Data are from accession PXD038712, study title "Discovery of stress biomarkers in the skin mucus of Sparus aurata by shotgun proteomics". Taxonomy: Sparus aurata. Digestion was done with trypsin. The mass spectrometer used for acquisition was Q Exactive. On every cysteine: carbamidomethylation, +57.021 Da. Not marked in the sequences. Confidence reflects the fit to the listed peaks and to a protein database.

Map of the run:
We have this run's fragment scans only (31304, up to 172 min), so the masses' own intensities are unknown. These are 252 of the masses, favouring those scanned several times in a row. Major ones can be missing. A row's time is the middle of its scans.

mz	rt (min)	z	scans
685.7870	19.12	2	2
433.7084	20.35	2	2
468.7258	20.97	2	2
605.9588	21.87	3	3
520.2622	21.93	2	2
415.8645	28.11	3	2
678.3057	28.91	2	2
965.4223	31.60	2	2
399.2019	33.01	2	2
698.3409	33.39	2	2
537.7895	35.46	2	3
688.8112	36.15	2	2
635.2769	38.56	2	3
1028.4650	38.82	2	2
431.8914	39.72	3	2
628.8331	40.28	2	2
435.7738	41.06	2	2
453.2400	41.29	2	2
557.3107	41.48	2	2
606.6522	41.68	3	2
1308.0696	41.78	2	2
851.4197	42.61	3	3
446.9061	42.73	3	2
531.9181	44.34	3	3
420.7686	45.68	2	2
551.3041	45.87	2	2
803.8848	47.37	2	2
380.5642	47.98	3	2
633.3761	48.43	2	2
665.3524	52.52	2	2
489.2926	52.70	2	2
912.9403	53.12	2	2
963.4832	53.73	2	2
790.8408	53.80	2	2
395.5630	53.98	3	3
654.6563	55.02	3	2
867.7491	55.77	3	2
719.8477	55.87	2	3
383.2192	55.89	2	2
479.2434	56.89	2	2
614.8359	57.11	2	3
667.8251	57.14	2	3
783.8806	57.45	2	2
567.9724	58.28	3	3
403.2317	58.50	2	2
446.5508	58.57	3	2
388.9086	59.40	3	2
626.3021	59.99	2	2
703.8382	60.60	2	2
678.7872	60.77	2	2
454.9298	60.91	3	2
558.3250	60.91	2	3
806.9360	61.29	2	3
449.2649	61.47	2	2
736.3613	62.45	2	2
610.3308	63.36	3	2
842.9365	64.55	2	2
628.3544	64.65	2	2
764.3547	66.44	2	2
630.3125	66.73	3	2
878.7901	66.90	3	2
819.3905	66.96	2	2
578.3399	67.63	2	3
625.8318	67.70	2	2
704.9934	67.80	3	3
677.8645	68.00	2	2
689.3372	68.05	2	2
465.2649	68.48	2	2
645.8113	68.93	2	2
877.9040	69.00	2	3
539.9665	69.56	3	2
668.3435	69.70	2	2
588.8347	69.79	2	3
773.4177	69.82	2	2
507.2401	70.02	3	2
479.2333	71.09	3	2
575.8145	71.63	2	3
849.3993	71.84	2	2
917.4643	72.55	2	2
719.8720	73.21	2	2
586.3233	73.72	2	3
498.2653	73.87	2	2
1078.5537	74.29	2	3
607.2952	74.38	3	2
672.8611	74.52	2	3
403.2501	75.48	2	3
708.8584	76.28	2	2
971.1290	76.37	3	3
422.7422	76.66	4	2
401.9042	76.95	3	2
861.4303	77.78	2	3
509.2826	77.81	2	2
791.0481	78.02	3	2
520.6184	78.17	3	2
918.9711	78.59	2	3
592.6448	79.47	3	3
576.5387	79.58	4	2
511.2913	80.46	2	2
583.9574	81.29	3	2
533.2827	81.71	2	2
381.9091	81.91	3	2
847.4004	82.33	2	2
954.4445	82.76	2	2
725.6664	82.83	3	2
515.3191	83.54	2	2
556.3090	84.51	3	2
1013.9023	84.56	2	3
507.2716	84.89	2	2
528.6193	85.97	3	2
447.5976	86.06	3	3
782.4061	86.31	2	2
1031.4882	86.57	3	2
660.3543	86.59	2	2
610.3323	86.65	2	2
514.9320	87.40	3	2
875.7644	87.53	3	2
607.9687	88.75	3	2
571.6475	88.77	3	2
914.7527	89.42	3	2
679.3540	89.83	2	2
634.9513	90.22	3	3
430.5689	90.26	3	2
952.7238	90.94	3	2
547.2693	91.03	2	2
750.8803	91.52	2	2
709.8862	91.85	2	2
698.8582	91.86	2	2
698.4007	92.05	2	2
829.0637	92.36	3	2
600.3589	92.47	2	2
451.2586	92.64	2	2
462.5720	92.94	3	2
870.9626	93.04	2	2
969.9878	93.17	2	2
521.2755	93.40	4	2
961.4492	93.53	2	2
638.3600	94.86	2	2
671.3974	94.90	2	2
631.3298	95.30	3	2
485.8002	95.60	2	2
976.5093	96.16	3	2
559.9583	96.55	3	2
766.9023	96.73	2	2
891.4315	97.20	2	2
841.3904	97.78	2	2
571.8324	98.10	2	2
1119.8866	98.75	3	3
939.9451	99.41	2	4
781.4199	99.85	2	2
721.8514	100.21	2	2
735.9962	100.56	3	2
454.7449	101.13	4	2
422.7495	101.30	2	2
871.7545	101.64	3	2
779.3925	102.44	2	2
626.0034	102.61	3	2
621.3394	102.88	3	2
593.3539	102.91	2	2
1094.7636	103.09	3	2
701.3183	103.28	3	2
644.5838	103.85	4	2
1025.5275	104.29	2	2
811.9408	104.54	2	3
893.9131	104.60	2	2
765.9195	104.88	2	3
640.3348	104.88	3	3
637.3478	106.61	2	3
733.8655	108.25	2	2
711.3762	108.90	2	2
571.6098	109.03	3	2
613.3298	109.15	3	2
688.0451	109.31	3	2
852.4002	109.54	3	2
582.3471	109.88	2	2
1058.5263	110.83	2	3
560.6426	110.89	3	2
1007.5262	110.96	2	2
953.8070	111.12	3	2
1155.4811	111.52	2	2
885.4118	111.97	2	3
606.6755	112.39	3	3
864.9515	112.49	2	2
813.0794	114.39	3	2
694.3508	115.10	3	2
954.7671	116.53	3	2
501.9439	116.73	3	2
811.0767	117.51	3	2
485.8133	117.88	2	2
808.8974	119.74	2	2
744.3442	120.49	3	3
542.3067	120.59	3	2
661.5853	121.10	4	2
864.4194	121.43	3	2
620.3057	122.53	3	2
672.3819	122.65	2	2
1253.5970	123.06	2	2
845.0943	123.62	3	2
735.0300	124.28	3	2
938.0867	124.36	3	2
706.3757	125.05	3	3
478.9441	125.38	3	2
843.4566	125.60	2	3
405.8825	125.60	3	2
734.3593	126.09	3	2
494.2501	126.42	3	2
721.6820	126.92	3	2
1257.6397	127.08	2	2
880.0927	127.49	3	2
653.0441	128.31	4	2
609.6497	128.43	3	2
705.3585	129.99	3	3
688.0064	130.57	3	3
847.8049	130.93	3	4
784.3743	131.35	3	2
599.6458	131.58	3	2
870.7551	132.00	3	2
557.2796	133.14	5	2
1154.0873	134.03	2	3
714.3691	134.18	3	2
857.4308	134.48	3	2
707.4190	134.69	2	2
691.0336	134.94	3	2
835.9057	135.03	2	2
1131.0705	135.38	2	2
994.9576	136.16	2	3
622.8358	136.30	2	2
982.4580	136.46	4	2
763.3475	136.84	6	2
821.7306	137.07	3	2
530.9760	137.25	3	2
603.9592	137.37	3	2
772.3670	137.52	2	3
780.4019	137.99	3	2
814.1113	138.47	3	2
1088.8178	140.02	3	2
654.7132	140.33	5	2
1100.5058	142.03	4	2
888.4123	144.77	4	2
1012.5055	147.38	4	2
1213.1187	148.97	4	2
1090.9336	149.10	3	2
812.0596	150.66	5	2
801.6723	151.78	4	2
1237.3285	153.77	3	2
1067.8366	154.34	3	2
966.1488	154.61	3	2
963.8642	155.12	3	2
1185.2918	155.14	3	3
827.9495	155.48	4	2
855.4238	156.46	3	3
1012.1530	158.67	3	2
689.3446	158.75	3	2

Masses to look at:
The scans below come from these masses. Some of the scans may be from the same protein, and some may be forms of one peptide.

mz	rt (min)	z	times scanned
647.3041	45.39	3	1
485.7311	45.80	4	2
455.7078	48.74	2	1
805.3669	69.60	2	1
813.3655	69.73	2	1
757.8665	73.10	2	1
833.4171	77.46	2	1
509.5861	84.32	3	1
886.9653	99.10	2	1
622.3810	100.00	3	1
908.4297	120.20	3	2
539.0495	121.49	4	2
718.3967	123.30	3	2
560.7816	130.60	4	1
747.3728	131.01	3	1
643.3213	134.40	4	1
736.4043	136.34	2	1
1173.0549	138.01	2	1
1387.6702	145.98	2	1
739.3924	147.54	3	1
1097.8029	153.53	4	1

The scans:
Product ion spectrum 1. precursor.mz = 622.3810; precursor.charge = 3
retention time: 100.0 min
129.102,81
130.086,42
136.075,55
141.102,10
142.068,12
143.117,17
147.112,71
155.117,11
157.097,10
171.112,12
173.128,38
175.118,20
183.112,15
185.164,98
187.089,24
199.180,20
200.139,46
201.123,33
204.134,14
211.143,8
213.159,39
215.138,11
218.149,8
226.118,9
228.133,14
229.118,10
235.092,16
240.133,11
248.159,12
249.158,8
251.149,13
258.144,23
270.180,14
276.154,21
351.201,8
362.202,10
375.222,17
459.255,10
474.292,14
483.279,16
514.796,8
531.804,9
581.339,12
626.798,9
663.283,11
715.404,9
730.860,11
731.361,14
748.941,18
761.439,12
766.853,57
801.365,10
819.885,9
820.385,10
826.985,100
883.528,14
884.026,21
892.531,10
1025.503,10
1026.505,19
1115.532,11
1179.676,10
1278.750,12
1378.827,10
Peak labels: y15++ (826.985); a2 (185.164); y1-H2O (129.102); y1 (147.112); y1-NH3 (130.086); b2 (213.159); y2-H2O (258.144); y2 (276.154); y16++ M+1 (884.026); y13++ (748.941); y3 (375.222); y16++ (883.528); b3 (270.180); y4 (474.292); y7 (761.439)
Peptide: VLGVQRPLLQSTVVVEK (99%)
From: Exocyst complex component Sec8 (EXOC4, A0A671Z1S1)

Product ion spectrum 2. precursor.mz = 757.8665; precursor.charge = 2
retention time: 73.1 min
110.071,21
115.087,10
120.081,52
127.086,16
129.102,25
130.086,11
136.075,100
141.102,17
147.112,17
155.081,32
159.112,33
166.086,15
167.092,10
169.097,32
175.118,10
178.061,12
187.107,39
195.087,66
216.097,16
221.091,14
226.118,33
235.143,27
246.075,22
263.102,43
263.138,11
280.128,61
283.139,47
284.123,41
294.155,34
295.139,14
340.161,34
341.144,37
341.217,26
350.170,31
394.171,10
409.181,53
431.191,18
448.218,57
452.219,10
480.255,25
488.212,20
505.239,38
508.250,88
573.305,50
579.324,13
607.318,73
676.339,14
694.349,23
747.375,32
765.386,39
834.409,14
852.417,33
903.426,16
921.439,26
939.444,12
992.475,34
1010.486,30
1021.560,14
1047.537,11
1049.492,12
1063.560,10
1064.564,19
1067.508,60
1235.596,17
Peak labels: nothing assigned
Peptide: no peptide assigned

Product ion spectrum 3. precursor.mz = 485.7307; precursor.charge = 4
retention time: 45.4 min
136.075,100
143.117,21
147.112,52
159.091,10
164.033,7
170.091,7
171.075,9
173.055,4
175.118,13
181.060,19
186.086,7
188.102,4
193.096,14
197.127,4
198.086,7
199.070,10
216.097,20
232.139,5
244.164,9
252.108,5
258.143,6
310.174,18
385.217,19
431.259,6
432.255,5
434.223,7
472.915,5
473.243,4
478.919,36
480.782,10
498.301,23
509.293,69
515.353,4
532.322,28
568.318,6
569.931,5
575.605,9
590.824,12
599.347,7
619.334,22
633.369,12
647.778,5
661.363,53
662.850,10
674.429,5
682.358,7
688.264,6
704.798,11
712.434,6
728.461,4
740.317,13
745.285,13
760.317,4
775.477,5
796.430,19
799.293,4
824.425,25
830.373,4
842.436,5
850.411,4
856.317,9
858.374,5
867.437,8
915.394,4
Peak labels: y1 (147.112); b2 (216.097); b2-NH3 (199.070); immonium W (159.091); y15+++ (575.605); y8 (867.437); y6 (682.358); y8++ (434.223); b2-H2O (198.086); y5 (568.318); y4 (431.259); y8-NH3 (850.411); a2 (188.102)
Peptide: SQWDRDDGLGQNHNAVK (90%)
From: Calpain-1 catalytic subunit (CAPN1, A0A671V5F1)

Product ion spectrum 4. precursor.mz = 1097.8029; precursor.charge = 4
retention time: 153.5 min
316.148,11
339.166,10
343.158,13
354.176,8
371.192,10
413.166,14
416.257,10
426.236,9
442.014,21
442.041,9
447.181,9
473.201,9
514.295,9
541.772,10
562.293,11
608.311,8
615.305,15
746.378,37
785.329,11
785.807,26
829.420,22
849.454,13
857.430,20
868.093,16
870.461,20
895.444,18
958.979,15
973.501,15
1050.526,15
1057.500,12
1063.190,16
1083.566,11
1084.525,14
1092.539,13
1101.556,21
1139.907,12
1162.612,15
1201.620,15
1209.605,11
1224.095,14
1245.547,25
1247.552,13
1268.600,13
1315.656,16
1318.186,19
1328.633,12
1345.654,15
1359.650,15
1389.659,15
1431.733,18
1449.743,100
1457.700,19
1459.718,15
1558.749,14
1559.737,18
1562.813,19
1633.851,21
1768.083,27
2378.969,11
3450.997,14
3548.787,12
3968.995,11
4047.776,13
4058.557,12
Peak labels: nothing assigned
Peptide: unidentified

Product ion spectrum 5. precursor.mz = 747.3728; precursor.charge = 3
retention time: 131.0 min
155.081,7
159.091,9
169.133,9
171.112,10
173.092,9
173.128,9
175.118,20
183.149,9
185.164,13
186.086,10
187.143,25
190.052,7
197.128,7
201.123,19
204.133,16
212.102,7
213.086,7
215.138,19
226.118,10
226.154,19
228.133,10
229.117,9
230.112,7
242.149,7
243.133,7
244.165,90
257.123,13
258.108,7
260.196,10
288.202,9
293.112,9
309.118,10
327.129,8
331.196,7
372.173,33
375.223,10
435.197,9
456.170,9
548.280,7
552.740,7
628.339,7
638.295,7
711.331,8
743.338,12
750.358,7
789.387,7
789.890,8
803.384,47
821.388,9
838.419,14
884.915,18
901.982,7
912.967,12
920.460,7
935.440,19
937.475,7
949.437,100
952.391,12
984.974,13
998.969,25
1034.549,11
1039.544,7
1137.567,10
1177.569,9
Peak labels: b16++ (949.437); y2 (244.165); b14++ (803.384); b6++ (372.173); b17++ (998.969); y2-H2O (226.154); b15++ (884.915); b6 (743.338); b12++ (711.331); b9++ (552.740)
Peptide: RREGEDMETIGFALYEVPK (90%)
From: Calpain-1 catalytic subunit (CAPN1, A0A671V5F1)

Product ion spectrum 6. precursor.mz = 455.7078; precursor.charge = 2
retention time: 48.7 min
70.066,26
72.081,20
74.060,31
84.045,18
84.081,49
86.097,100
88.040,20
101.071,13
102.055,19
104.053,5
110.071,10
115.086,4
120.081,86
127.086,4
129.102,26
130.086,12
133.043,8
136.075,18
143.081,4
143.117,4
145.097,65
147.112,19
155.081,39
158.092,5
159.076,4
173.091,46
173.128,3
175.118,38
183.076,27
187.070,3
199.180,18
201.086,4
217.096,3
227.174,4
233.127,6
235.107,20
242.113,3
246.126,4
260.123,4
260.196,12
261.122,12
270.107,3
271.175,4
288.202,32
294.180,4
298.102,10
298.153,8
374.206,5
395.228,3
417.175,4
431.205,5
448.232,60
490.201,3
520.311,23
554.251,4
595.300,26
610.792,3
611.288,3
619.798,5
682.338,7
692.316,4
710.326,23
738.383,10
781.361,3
Peak labels: immonium L/I (86.097); immonium F (120.081); y3 (448.232); a2 (173.091); y1 (175.118); y2 (288.202); b2-H2O (183.076); y4 (595.300); y5 (710.326); immonium D (88.040); a1 (102.055); immonium E-H2O (84.045); b3-H2O (298.102); y4++ (298.153); immonium C(cam) (133.043); y3-NH3 (431.205); y1-NH3 (158.092); y5-H2O (692.316); internal AD-CO (159.076); b2 (201.086); y2-NH3 (271.175); internal AD (187.070); y6 (781.361)
Peptide: EADFCLR (99%)
From: Calpain-1 catalytic subunit (CAPN1, A0A671V5F1)

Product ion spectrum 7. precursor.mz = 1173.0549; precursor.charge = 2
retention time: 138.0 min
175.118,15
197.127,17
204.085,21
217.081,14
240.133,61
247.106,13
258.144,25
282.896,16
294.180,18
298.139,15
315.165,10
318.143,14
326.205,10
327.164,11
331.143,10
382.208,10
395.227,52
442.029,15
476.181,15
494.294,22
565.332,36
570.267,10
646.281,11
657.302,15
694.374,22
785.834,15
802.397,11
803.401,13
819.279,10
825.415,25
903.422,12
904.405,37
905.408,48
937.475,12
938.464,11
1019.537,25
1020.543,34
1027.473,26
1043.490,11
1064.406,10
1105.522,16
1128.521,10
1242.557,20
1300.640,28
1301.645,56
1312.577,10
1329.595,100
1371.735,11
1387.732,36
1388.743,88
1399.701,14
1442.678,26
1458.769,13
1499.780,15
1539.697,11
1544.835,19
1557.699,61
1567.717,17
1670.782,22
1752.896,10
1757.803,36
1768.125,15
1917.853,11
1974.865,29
Peak labels: y12 (1329.595); b3-H2O (240.133); y14 (1557.699); y3 (395.227); y5 (565.332); y16 (1757.803); y18 (1974.865); y9 (1027.473); y13 (1442.678); b3 (258.144); y7 (825.415); y4 (494.294); y15 (1670.782); y6 (694.374); y11 (1242.557); y2 (294.180); internal CSID (476.181); b7-H2O (657.302); b9 (903.422); y17 (1917.853); y14-H2O (1539.697); y12-NH3 (1312.577); b6-H2O (570.267); internal LGC (331.143); internal ISN (315.165); y10 (1128.521)
Peptide: GSLLGCSIDISNTSDMEAVTFK (99%)
From: Calpain-1 catalytic subunit (CAPN1, A0A671V5F1)

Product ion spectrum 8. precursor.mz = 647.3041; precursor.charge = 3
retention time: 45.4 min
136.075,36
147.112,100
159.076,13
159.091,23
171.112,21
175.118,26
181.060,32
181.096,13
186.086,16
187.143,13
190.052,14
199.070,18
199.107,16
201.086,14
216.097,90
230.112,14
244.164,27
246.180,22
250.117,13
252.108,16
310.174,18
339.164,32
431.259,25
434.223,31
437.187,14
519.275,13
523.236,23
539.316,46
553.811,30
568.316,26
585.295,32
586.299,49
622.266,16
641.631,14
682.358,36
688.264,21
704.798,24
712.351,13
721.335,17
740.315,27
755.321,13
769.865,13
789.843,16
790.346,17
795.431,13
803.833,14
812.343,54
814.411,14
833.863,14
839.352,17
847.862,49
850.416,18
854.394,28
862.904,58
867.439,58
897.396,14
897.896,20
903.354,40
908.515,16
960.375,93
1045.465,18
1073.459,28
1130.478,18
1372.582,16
Same neutral mass as scan 3, in a different charge state and at about the same time. Recurring here: scan 3's b2, y1, y4, y5, y6, y8 and y8++.
Peak labels: y1 (147.112); b8 (960.375); b2 (216.097); y15++ (862.904); y8 (867.439); b14++ (812.343); b15++ (847.862); b7 (903.354); y6 (682.358); y8++ (434.223); y15-NH3++ (854.394); b9 (1073.459); y5 (568.316); y4 (431.259); immonium W (159.091); y2 (246.180); internal GL (171.112); b16++ M+1 (897.896); a9 (1045.465); b2-NH3 (199.070); y8-NH3 (850.416); b10 (1130.478); b15-NH3++ (839.352); internal GQ (186.086); internal NH (252.108); b12 (1372.582); b14-NH3++ (803.833); precursor-NH3+++ (641.631); b16++ (897.396); internal GQNH (437.187); y14++ (769.865); y13++ (712.351); b13++ (755.321); y10++ (519.275)
Peptide: SQWDRDDGLGQNHNAVK (99%)
From: Calpain-1 catalytic subunit (CAPN1, A0A671V5F1)

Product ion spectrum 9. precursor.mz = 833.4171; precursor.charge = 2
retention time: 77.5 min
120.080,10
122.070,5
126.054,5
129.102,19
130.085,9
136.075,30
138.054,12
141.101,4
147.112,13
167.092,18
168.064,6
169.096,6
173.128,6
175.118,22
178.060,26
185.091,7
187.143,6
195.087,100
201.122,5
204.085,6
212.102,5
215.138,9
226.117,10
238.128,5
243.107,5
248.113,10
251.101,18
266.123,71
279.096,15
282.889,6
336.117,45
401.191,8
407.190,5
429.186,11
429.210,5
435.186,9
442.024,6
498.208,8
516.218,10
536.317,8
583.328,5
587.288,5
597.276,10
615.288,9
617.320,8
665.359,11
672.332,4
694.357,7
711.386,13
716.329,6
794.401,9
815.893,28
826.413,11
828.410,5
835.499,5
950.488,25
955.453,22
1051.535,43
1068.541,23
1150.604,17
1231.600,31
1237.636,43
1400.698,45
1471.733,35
Peak labels: b2 (195.087); b3 (266.123); y12 (1400.698); y11 (1237.636); y9 (1051.535); y13 (1471.733); immonium Y (136.075); y8 (950.488); y1 (175.118); internal YS (251.101); a2 (167.092); y10 (1150.604); y5 (665.359); b4 (429.186); b5 (516.218); b3-H2O (248.113); b6-H2O (597.276); y6 (794.401); b6 (615.288); y4 (536.317); a4 (401.191); b5-H2O (498.208); internal VT-CO (173.128); b7 (716.329); internal VT (201.122); a3 (238.128); a6 (587.288)
Peptide: GHAYSVTGVEEVVYR (99%)
From: Calpain-1 catalytic subunit (CAPN1, A0A671V5F1)
Further peaks fit a co-eluting peptide: DYGVYLEDQGHTLR (2+), giving b2 (279.096); b3 (336.117); b4 (435.186); y5 (583.328); y6 (711.386); y7 (826.413); y8 (955.453); y9 (1068.541); y10 (1231.600)

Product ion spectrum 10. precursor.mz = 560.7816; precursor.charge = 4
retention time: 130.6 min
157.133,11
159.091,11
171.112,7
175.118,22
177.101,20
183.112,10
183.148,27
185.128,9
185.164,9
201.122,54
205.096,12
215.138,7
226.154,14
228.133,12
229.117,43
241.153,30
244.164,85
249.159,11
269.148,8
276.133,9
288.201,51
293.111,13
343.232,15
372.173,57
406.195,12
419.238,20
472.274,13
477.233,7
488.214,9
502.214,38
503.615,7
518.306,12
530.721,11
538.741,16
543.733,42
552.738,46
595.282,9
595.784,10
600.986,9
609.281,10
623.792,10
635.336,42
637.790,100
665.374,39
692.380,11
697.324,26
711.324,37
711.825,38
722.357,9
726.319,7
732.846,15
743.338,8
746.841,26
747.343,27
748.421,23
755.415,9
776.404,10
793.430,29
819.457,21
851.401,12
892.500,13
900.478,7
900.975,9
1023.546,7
Same neutral mass as scan 5, in a different charge state and at about the same time. Recurring here: scan 5's b6, b6++, b9++, b12++ and y2.
Peak labels: b11++ (637.790); y2 (244.164); b6++ (372.173); internal EV-CO (201.122); b9++ (552.738); internal EV (229.117); y5 (635.336); b9-H2O++ (543.733); b8++ (502.214); b12++ M+1 (711.825); b12++ (711.324); b13++ M+1 (747.343); b13++ (746.841); y6 (748.421); y7 (819.457); internal GF-CO (177.101); y3 (343.232); y2-H2O (226.154); internal YE (293.111); y4 (472.274); internal GF (205.096); internal LYE (406.195); internal AL-CO (157.133); b10++ (609.281); internal AL (185.128); internal GFA (276.133); b6 (743.338); b6-NH3 (726.319); internal ALYE (477.233); internal TI (215.138); internal IG (171.112); y9 (1023.546)
Peptide: RREGEDMETIGFALYEVPK (99%)
From: Calpain-1 catalytic subunit (CAPN1, A0A671V5F1)

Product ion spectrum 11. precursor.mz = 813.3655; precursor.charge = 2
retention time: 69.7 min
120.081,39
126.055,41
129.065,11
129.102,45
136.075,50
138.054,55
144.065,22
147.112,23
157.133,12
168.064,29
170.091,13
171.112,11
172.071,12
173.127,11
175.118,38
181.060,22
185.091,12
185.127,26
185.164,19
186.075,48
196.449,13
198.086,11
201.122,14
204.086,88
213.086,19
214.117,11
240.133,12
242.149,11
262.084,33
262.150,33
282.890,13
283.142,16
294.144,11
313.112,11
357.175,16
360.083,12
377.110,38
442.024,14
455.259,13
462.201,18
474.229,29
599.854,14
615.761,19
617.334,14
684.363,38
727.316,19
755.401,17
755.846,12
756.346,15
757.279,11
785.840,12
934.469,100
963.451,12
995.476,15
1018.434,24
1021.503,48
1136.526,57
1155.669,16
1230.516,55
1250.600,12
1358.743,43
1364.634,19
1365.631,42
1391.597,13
Peak labels: y8 (934.469); y10 (1136.526); immonium Y (136.075); y9 (1021.503); y1 (175.118); b3 (377.110); b2 (262.084); y12 (1364.634); y13++ (756.346); y5 (617.334); b3-NH3 (360.083); b3-CH4SO (313.112); b2-CH4SO (198.086)
Peptide: NM[+15.9949]DIDSPGYTNLNR (99%)
From: Tubulin alpha chain (tuba5, A0A671U7Z7)

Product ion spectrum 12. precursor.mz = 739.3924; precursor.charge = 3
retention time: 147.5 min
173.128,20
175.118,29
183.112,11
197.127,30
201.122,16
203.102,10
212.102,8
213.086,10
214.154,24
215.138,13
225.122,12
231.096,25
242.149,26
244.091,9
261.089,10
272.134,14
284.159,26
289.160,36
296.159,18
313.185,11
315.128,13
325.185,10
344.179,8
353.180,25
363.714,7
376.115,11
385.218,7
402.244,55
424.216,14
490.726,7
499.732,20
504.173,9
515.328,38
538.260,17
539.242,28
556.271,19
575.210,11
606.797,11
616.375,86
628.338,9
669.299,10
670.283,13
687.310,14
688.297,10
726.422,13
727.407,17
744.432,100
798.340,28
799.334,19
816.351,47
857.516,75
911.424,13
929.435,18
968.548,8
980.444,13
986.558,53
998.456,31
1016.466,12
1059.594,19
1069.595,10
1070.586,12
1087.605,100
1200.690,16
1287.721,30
Peak labels: y9 (1087.605); y6 (744.432); y5 (616.375); y7 (857.516); y3 (402.244); y8 (986.558); b8 (816.351); y4 (515.328); y2 (289.160); b10-H2O (998.456); internal IT-H2O (197.127); y11 (1287.721); y1 (175.118); b6-NH3 (539.242); b8-H2O (798.340); b2 (242.149); internal TE (231.096); b4-NH3 (353.180); a2 (214.154); internal IS-CO (173.128); b6 (556.271); b3-NH3 (296.159); b9 (929.435); b6-H2O (538.260); y6-NH3 (727.407); internal IS (201.122); y10 (1200.690); b7 (687.310); b5-NH3 (424.216); y2-NH3 (272.134); y6-H2O (726.422); internal IT (215.138); b7-NH3 (670.283); b9-H2O (911.424); internal AGAD (315.128); y9-NH3 (1070.586); b10 (1016.466); b2-NH3 (225.122); internal IS-H2O (183.112); b3 (313.185); internal DME (376.115); internal ME (261.089); y9-H2O (1069.595); internal TE-H2O (213.086); internal TE-CO (203.102); b7-H2O (669.299); internal GAD (244.091); y8-H2O (968.548); internal ITE (344.179); y3-NH3 (385.218); y6-H2O++ (363.714)
Peptide: QLAGADMEISITELQTILNR (99%)
From: Calpain-1 catalytic subunit (CAPN1, A0A671V5F1)

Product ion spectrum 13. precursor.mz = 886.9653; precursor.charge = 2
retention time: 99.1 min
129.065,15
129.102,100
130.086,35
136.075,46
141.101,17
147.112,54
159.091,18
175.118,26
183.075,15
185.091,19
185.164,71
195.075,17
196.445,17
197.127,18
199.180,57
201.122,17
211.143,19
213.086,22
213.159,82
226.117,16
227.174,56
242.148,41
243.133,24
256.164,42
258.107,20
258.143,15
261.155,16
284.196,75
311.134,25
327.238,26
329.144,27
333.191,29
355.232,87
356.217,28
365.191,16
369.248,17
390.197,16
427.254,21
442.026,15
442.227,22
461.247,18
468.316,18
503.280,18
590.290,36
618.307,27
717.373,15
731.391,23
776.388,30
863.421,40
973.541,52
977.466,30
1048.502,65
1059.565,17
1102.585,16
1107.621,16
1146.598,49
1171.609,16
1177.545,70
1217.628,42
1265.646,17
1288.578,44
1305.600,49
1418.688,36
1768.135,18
Peak labels: y1-H2O (129.102); b4 (355.232); b2 (213.159); b3 (284.196); a2 (185.164); y10 (1177.545); y9 (1048.502); y1 (147.112); y11 (1305.600); y11-NH3 (1288.578); internal AAL (256.164); internal LQ (242.148); y7 (863.421); y12 (1418.688); y4 (590.290); y1-NH3 (130.086); y8 (977.466); y6 (776.388); y2 (333.191); internal QEA (329.144); a4 (327.238); internal QEA-H2O (311.134); internal ALQE (442.227); internal QE (258.107); b5 (468.316); immonium W (159.091); y3 (461.247)
Peptide: LVAALQEANSSVEQWK (99%)
From: Homer scaffold protein 3b (HOMER3, A0A671V6Z7)

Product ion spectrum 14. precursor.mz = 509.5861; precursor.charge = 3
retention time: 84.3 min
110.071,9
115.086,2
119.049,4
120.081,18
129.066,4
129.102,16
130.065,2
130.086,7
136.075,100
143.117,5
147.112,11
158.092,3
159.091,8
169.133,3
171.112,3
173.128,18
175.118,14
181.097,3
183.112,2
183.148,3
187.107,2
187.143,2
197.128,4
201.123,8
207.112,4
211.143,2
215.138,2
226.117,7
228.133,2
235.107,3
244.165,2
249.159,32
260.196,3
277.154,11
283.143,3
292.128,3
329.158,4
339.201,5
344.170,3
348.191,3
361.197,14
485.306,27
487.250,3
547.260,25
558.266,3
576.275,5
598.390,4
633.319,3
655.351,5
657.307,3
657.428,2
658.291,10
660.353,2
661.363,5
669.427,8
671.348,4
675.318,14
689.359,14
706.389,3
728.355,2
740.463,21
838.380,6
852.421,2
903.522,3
Peak labels: immonium Y (136.075); y4 (547.260); internal SL-CO (173.128); y2 (361.197); y5 (675.318); b6 (689.359); y1 (175.118); y5-NH3 (658.291); internal SL (201.123); immonium W (159.091); y6 (838.380); b5 (576.275); a6 (661.363); y5-H2O++ (329.158); b6-H2O (671.348); y2-NH3 (344.170); b5-H2O (558.266); internal YQ (292.128); y5-H2O (657.307); b2++ (158.092); b7 (852.421); internal SL-H2O (183.112)
Peptide: KWSSSLYQGEWR (99%)
From: Calpain-1 catalytic subunit (CAPN1, A0A671V5F1)
Further peaks fit a co-eluting peptide: LYAALPQLK (2+), giving y1 (147.112); y2 (260.196); b2 (277.154); b3 (348.191); y4 (485.306); y5 (598.390); y6 (669.427); y7 (740.463); y8 (903.522)

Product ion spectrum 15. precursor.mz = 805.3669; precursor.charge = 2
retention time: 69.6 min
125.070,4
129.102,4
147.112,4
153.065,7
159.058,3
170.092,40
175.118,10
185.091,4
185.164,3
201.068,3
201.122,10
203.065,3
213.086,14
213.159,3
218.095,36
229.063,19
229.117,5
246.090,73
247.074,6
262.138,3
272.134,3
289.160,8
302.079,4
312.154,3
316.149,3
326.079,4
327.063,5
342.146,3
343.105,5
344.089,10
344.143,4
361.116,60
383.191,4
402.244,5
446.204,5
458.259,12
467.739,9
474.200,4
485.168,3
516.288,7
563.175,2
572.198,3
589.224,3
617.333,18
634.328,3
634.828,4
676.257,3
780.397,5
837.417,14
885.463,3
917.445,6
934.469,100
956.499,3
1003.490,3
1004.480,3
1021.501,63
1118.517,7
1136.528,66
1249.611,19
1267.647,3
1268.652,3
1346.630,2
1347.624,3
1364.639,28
Compared with scan 11, the neutral mass is about 16.00 Da lighter. Shared peaks include that scan's y1, y5, y8, y9, y10 and y12. Shifted by that mass: that scan's b2 to 246.090, b3 to 361.116.
Peak labels: y8 (934.469); b2 (246.090); y10 (1136.528); y9 (1021.501); b3 (361.116); a2 (218.095); y12 (1364.639); b2-NH3 (229.063); y11 (1249.611); y5 (617.333); y7 (837.417); b3-NH3 (344.089); y1 (175.118); internal DI-CO (201.122); y8++ (467.739); y2 (289.160); y10-H2O (1118.517); y4 (516.288); y8-NH3 (917.445); internal MD (247.074); internal DI (229.117); b3-H2O (343.105); y6 (780.397); a4 (446.204); y3 (402.244); internal SP (185.091); b4 (474.200); internal DID (344.143); b5 (589.224); y9-NH3 (1004.480); b5-NH3 (572.198); internal DS (203.065); y9-H2O (1003.490); y12-H2O M+1 (1347.624); y2-NH3 (272.134); b6 (676.257); internal IDS (316.149); y12-H2O (1346.630)
Peptide: NMDIDSPGYTNLNR (99%)
From: Tubulin alpha chain (tuba5, A0A671U7Z7)
Further peaks fit a co-eluting peptide: GAPDPDVADAQIPVDK (2+), giving y1 (147.112); y2 (262.138); y4 (458.259); y8 (885.463); y9 (956.499); y12 (1267.647)

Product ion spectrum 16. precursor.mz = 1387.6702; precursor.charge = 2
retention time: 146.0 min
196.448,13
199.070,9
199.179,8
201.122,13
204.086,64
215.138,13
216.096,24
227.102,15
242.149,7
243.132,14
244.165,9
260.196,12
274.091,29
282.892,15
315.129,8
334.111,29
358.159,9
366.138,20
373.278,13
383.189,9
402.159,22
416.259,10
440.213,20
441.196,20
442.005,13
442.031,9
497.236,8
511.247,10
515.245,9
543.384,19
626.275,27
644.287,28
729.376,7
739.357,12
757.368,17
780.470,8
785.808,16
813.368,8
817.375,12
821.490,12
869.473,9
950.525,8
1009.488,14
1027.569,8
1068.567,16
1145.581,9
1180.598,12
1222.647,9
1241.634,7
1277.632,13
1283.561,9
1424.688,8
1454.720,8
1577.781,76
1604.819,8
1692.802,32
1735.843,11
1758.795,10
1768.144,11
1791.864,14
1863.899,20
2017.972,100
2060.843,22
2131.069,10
Peak labels: y18 (2017.972); y14 (1577.781); y15 (1692.802); b6 (644.287); b6-H2O (626.275); internal SQ (216.096); internal SQAD (402.159); b4-H2O (440.213); b4-NH3 (441.196); y5 (543.384); b7 (757.368); internal PE (227.102); y16 (1791.864); b2 (243.132); y18++ (1009.488); a2 (215.138); y3 (373.278); internal LS (201.122); y2 (260.196); b7-H2O (739.357); y7 (821.490); y19 (2131.069); b5-H2O (511.247); y11 (1222.647); y8 (950.525); internal QAD (315.129); a7 (729.376)
Peptide: ELSQADLPEVDPEENSAEFMGILIK (99%)
From: Exocyst complex component Sec8 (EXOC4, A0A671Z1S1)

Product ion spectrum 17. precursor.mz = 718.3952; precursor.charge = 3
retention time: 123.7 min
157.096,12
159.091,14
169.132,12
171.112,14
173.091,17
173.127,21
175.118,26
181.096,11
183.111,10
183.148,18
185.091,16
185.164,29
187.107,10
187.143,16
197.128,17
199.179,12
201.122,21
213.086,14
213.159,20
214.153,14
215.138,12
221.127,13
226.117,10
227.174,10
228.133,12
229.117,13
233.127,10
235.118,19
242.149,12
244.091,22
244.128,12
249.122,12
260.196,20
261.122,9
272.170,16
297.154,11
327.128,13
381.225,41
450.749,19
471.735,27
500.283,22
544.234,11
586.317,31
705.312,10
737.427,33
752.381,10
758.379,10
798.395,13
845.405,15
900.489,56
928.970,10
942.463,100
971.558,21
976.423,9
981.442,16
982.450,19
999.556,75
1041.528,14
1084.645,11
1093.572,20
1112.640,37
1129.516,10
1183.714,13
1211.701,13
Peak labels: y8 (942.463); b9 (999.556); b8 (900.489); y3 (381.225); b10 (1112.640); b7 (737.427); y8++ (471.735); b9++ (500.283); a9 (971.558); b8++ (450.749); y7 (845.405); y9 (1041.528); b11 (1211.701); a11 (1183.714); a10 (1084.645); internal PAG (226.117); y6 (758.379)
Peptide: LRLPAGEYVIVPSTFEPHK (90%)
From: Calpain-1 catalytic subunit (CAPN1, A0A671V5F1)

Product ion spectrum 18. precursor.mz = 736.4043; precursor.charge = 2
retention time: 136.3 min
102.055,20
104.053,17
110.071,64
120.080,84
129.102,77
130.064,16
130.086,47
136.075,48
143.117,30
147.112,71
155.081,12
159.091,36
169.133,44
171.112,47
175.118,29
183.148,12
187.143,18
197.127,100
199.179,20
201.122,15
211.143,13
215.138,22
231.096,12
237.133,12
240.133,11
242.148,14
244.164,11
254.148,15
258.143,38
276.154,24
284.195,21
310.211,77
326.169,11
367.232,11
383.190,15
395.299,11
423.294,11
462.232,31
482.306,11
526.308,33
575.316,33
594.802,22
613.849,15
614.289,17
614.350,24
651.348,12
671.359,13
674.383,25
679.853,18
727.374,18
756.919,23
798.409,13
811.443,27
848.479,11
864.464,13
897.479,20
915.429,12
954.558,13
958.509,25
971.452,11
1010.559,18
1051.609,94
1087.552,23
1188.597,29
Peak labels: internal LT-H2O (197.127); immonium F (120.080); y1-H2O (129.102); y1 (147.112); immonium H (110.071); y1-NH3 (130.086); b2 (171.112); y2-H2O (258.143); immonium W (159.091); y4 (575.316); y3 (462.232); a2 (143.117); y9 (1188.597); y6 (811.443); y7 (958.509); y5 (674.383); y2 (276.154); y8 (1087.552); internal LT (215.138); y9++ (594.802); b3 (284.195); immonium E (102.055); b8 (897.479); b9 (1010.559); y11++ (679.853); internal LT-CO (187.143); b7 (798.409); internal HV (237.133); y10++ (651.348); internal TE (231.096); b4-H2O (367.232)
Peptide: LGLTEFHVLWEK (99%)
From: Calpain-1 catalytic subunit (CAPN1, A0A671V5F1)

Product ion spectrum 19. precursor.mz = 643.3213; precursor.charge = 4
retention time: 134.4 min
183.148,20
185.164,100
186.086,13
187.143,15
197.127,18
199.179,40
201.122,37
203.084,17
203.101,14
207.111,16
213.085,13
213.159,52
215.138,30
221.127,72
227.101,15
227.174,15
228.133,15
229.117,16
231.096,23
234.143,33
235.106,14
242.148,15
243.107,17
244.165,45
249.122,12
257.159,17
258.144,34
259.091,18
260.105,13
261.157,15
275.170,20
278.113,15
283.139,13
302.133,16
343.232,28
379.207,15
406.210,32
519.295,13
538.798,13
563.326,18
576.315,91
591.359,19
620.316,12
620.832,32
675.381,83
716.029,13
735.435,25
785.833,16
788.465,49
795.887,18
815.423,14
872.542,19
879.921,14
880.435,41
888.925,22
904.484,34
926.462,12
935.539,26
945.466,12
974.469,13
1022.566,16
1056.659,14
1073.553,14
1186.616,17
Peak labels: a2 (185.164); y5 (576.315); y6 (675.381); b2 (213.159); y7 (788.465); b8 (904.484); y2-NH3 (258.144); y3 (406.210); y8 (935.539); y2 (275.170); b5 (591.359); y2-H2O (257.159); b11 (1186.616); y9 (1022.566); internal LQH (379.207); y4 (519.295); internal PGQ (283.139)
Peptide: LVLQHPDTPGQSDCSFLVGLMQK (99%)
From: Calpain-1 catalytic subunit (CAPN1, A0A671V5F1)

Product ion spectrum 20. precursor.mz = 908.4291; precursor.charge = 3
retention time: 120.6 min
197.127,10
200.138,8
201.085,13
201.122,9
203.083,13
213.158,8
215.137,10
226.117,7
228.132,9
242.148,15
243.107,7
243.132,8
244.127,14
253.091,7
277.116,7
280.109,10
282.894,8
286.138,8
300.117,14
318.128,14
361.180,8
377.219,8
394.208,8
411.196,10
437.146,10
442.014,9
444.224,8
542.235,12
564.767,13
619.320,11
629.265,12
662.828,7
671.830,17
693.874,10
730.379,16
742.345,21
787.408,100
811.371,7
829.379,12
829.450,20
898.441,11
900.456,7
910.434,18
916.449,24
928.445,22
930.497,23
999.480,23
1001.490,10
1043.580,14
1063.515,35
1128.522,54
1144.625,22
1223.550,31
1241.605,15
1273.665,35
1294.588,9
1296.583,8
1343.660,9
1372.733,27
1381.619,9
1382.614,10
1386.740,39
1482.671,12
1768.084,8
Peak labels: y7 (787.408); b10 (1128.522); y9 (1063.515); y10 (1223.550); y8 (916.449); b9 (999.480); b8 (928.445); b6 (742.345); b8-H2O (910.434); b12++ (671.830); internal QL (242.148); b11 (1241.605); internal AE (201.085); b10++ (564.767); y13 (1482.671); b5 (629.265); internal PANQM (542.235); b7 (829.379); y8-H2O (898.441); y5 (619.320); internal IT (215.137); y12 M+1 (1382.614); internal IT-H2O (197.127); internal CFE (437.146); internal PANQ (411.196); y11 (1294.588); y12 (1381.619); internal LS (201.122); internal EI (243.132); y7++ (394.208); y3 (377.219); a8 (900.456); internal NQ (243.107); b7-H2O (811.371); b12-H2O++ (662.828); internal FE (277.116)
Peptide: AYHEQLSVAEITSACFEPANQMVK (99%)
From: Tubulin alpha chain (tuba5, A0A671U7Z7)

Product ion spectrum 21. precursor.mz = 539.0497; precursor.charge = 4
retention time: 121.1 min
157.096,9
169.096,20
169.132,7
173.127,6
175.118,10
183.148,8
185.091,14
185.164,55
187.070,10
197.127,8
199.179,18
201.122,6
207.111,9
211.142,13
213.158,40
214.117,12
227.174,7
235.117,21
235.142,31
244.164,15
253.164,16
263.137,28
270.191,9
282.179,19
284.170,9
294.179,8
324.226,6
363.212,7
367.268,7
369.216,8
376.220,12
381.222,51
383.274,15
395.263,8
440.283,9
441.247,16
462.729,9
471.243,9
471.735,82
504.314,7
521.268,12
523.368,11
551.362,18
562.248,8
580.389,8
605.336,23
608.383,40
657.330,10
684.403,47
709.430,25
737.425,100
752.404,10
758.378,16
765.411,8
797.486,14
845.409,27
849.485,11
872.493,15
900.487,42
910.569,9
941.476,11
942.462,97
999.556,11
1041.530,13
Same neutral mass as scan 17, at another charge, but 3 min earlier. The peaks in common include scan 17's b8, b9, y3, y6, y7, y8, y8++ and y9.
Peak labels: b7 (737.425); y8 (942.462); y8++ (471.735); internal VI-CO (185.164); y3 (381.222); b8 (900.487); internal VI (213.158); b6 (608.383); internal YV-CO (235.142); internal YV (263.137); y7 (845.409); a7 (709.430); internal PH (235.117); b5 (551.362); y6 (758.378); b2-NH3 (253.164); b3 (383.274); a8 (872.493); internal PS (185.091); internal LP (211.142); y9 (1041.530); y9++ (521.268); internal YVI (376.220); a5 (523.368); b9 (999.556); internal GE (187.070); y5 (657.330); internal PS-CO (157.096); b2 (270.191); y8-H2O++ (462.729); y2 (284.170); b7++ (369.216); internal LP-CO (183.148); a6 (580.389); internal VP (197.127); internal PSTFE (562.248); y3-H2O (363.212); internal VP-CO (169.132)
Peptide: LRLPAGEYVIVPSTFEPHK (99%)
From: Calpain-1 catalytic subunit (CAPN1, A0A671V5F1)
Further peaks fit a co-eluting peptide: APLLPFPVPK (2+), giving b2 (169.096); y2 (244.164); b3 (282.179); b4 (395.263); y4 (440.283); y6 (684.403); y7 (797.486); y8 (910.569)

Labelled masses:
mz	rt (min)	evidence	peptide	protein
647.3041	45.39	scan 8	SQWDRDDGLGQNHNAVK	CAPN1
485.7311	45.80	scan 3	SQWDRDDGLGQNHNAVK	CAPN1
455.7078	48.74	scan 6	EADFCLR	CAPN1
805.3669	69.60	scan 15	NMDIDSPGYTNLNR	tuba5
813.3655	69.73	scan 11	NM[+15.9949]DIDSPGYTNLNR	tuba5
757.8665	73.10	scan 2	not assigned	-
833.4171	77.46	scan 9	GHAYSVTGVEEVVYR	CAPN1
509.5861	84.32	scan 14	KWSSSLYQGEWR	CAPN1
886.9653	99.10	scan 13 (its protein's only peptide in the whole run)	LVAALQEANSSVEQWK	HOMER3 (rests on one peptide)
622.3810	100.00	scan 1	VLGVQRPLLQSTVVVEK	EXOC4
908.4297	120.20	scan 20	AYHEQLSVAEITSACFEPANQMVK	tuba5
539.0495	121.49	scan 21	LRLPAGEYVIVPSTFEPHK	CAPN1
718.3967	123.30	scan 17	LRLPAGEYVIVPSTFEPHK	CAPN1
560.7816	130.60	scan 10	RREGEDMETIGFALYEVPK	CAPN1
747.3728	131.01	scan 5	RREGEDMETIGFALYEVPK	CAPN1
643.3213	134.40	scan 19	LVLQHPDTPGQSDCSFLVGLMQK	CAPN1
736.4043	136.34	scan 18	LGLTEFHVLWEK	CAPN1
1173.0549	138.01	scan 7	GSLLGCSIDISNTSDMEAVTFK	CAPN1
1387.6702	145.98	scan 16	ELSQADLPEVDPEENSAEFMGILIK	EXOC4
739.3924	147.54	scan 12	QLAGADMEISITELQTILNR	CAPN1
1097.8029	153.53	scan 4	not assigned	-

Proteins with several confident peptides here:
- Scans 1 and 16: 2 peptides of Exocyst complex component Sec8 (EXOC4, A0A671Z1S1). These scans cover residues 266-290 and 575-591 of its 981 residues.
- Scans 3, 5, 6, 7, 8, 9, 10, 12, 14, 17, 18, 19 and 21: 10 peptides of Calpain-1 catalytic subunit (CAPN1, A0A671V5F1). These scans cover residues 16-32, 241-262, 267-281, 361-372, 395-417, 423-441, 478-503, 544-563 and 596-607 of its 705 residues.
- Scans 11, 15 and 20: 2 peptides of Tubulin alpha chain (tuba5, A0A671U7Z7). These scans cover residues 217-230 and 282-305 of its 450 residues.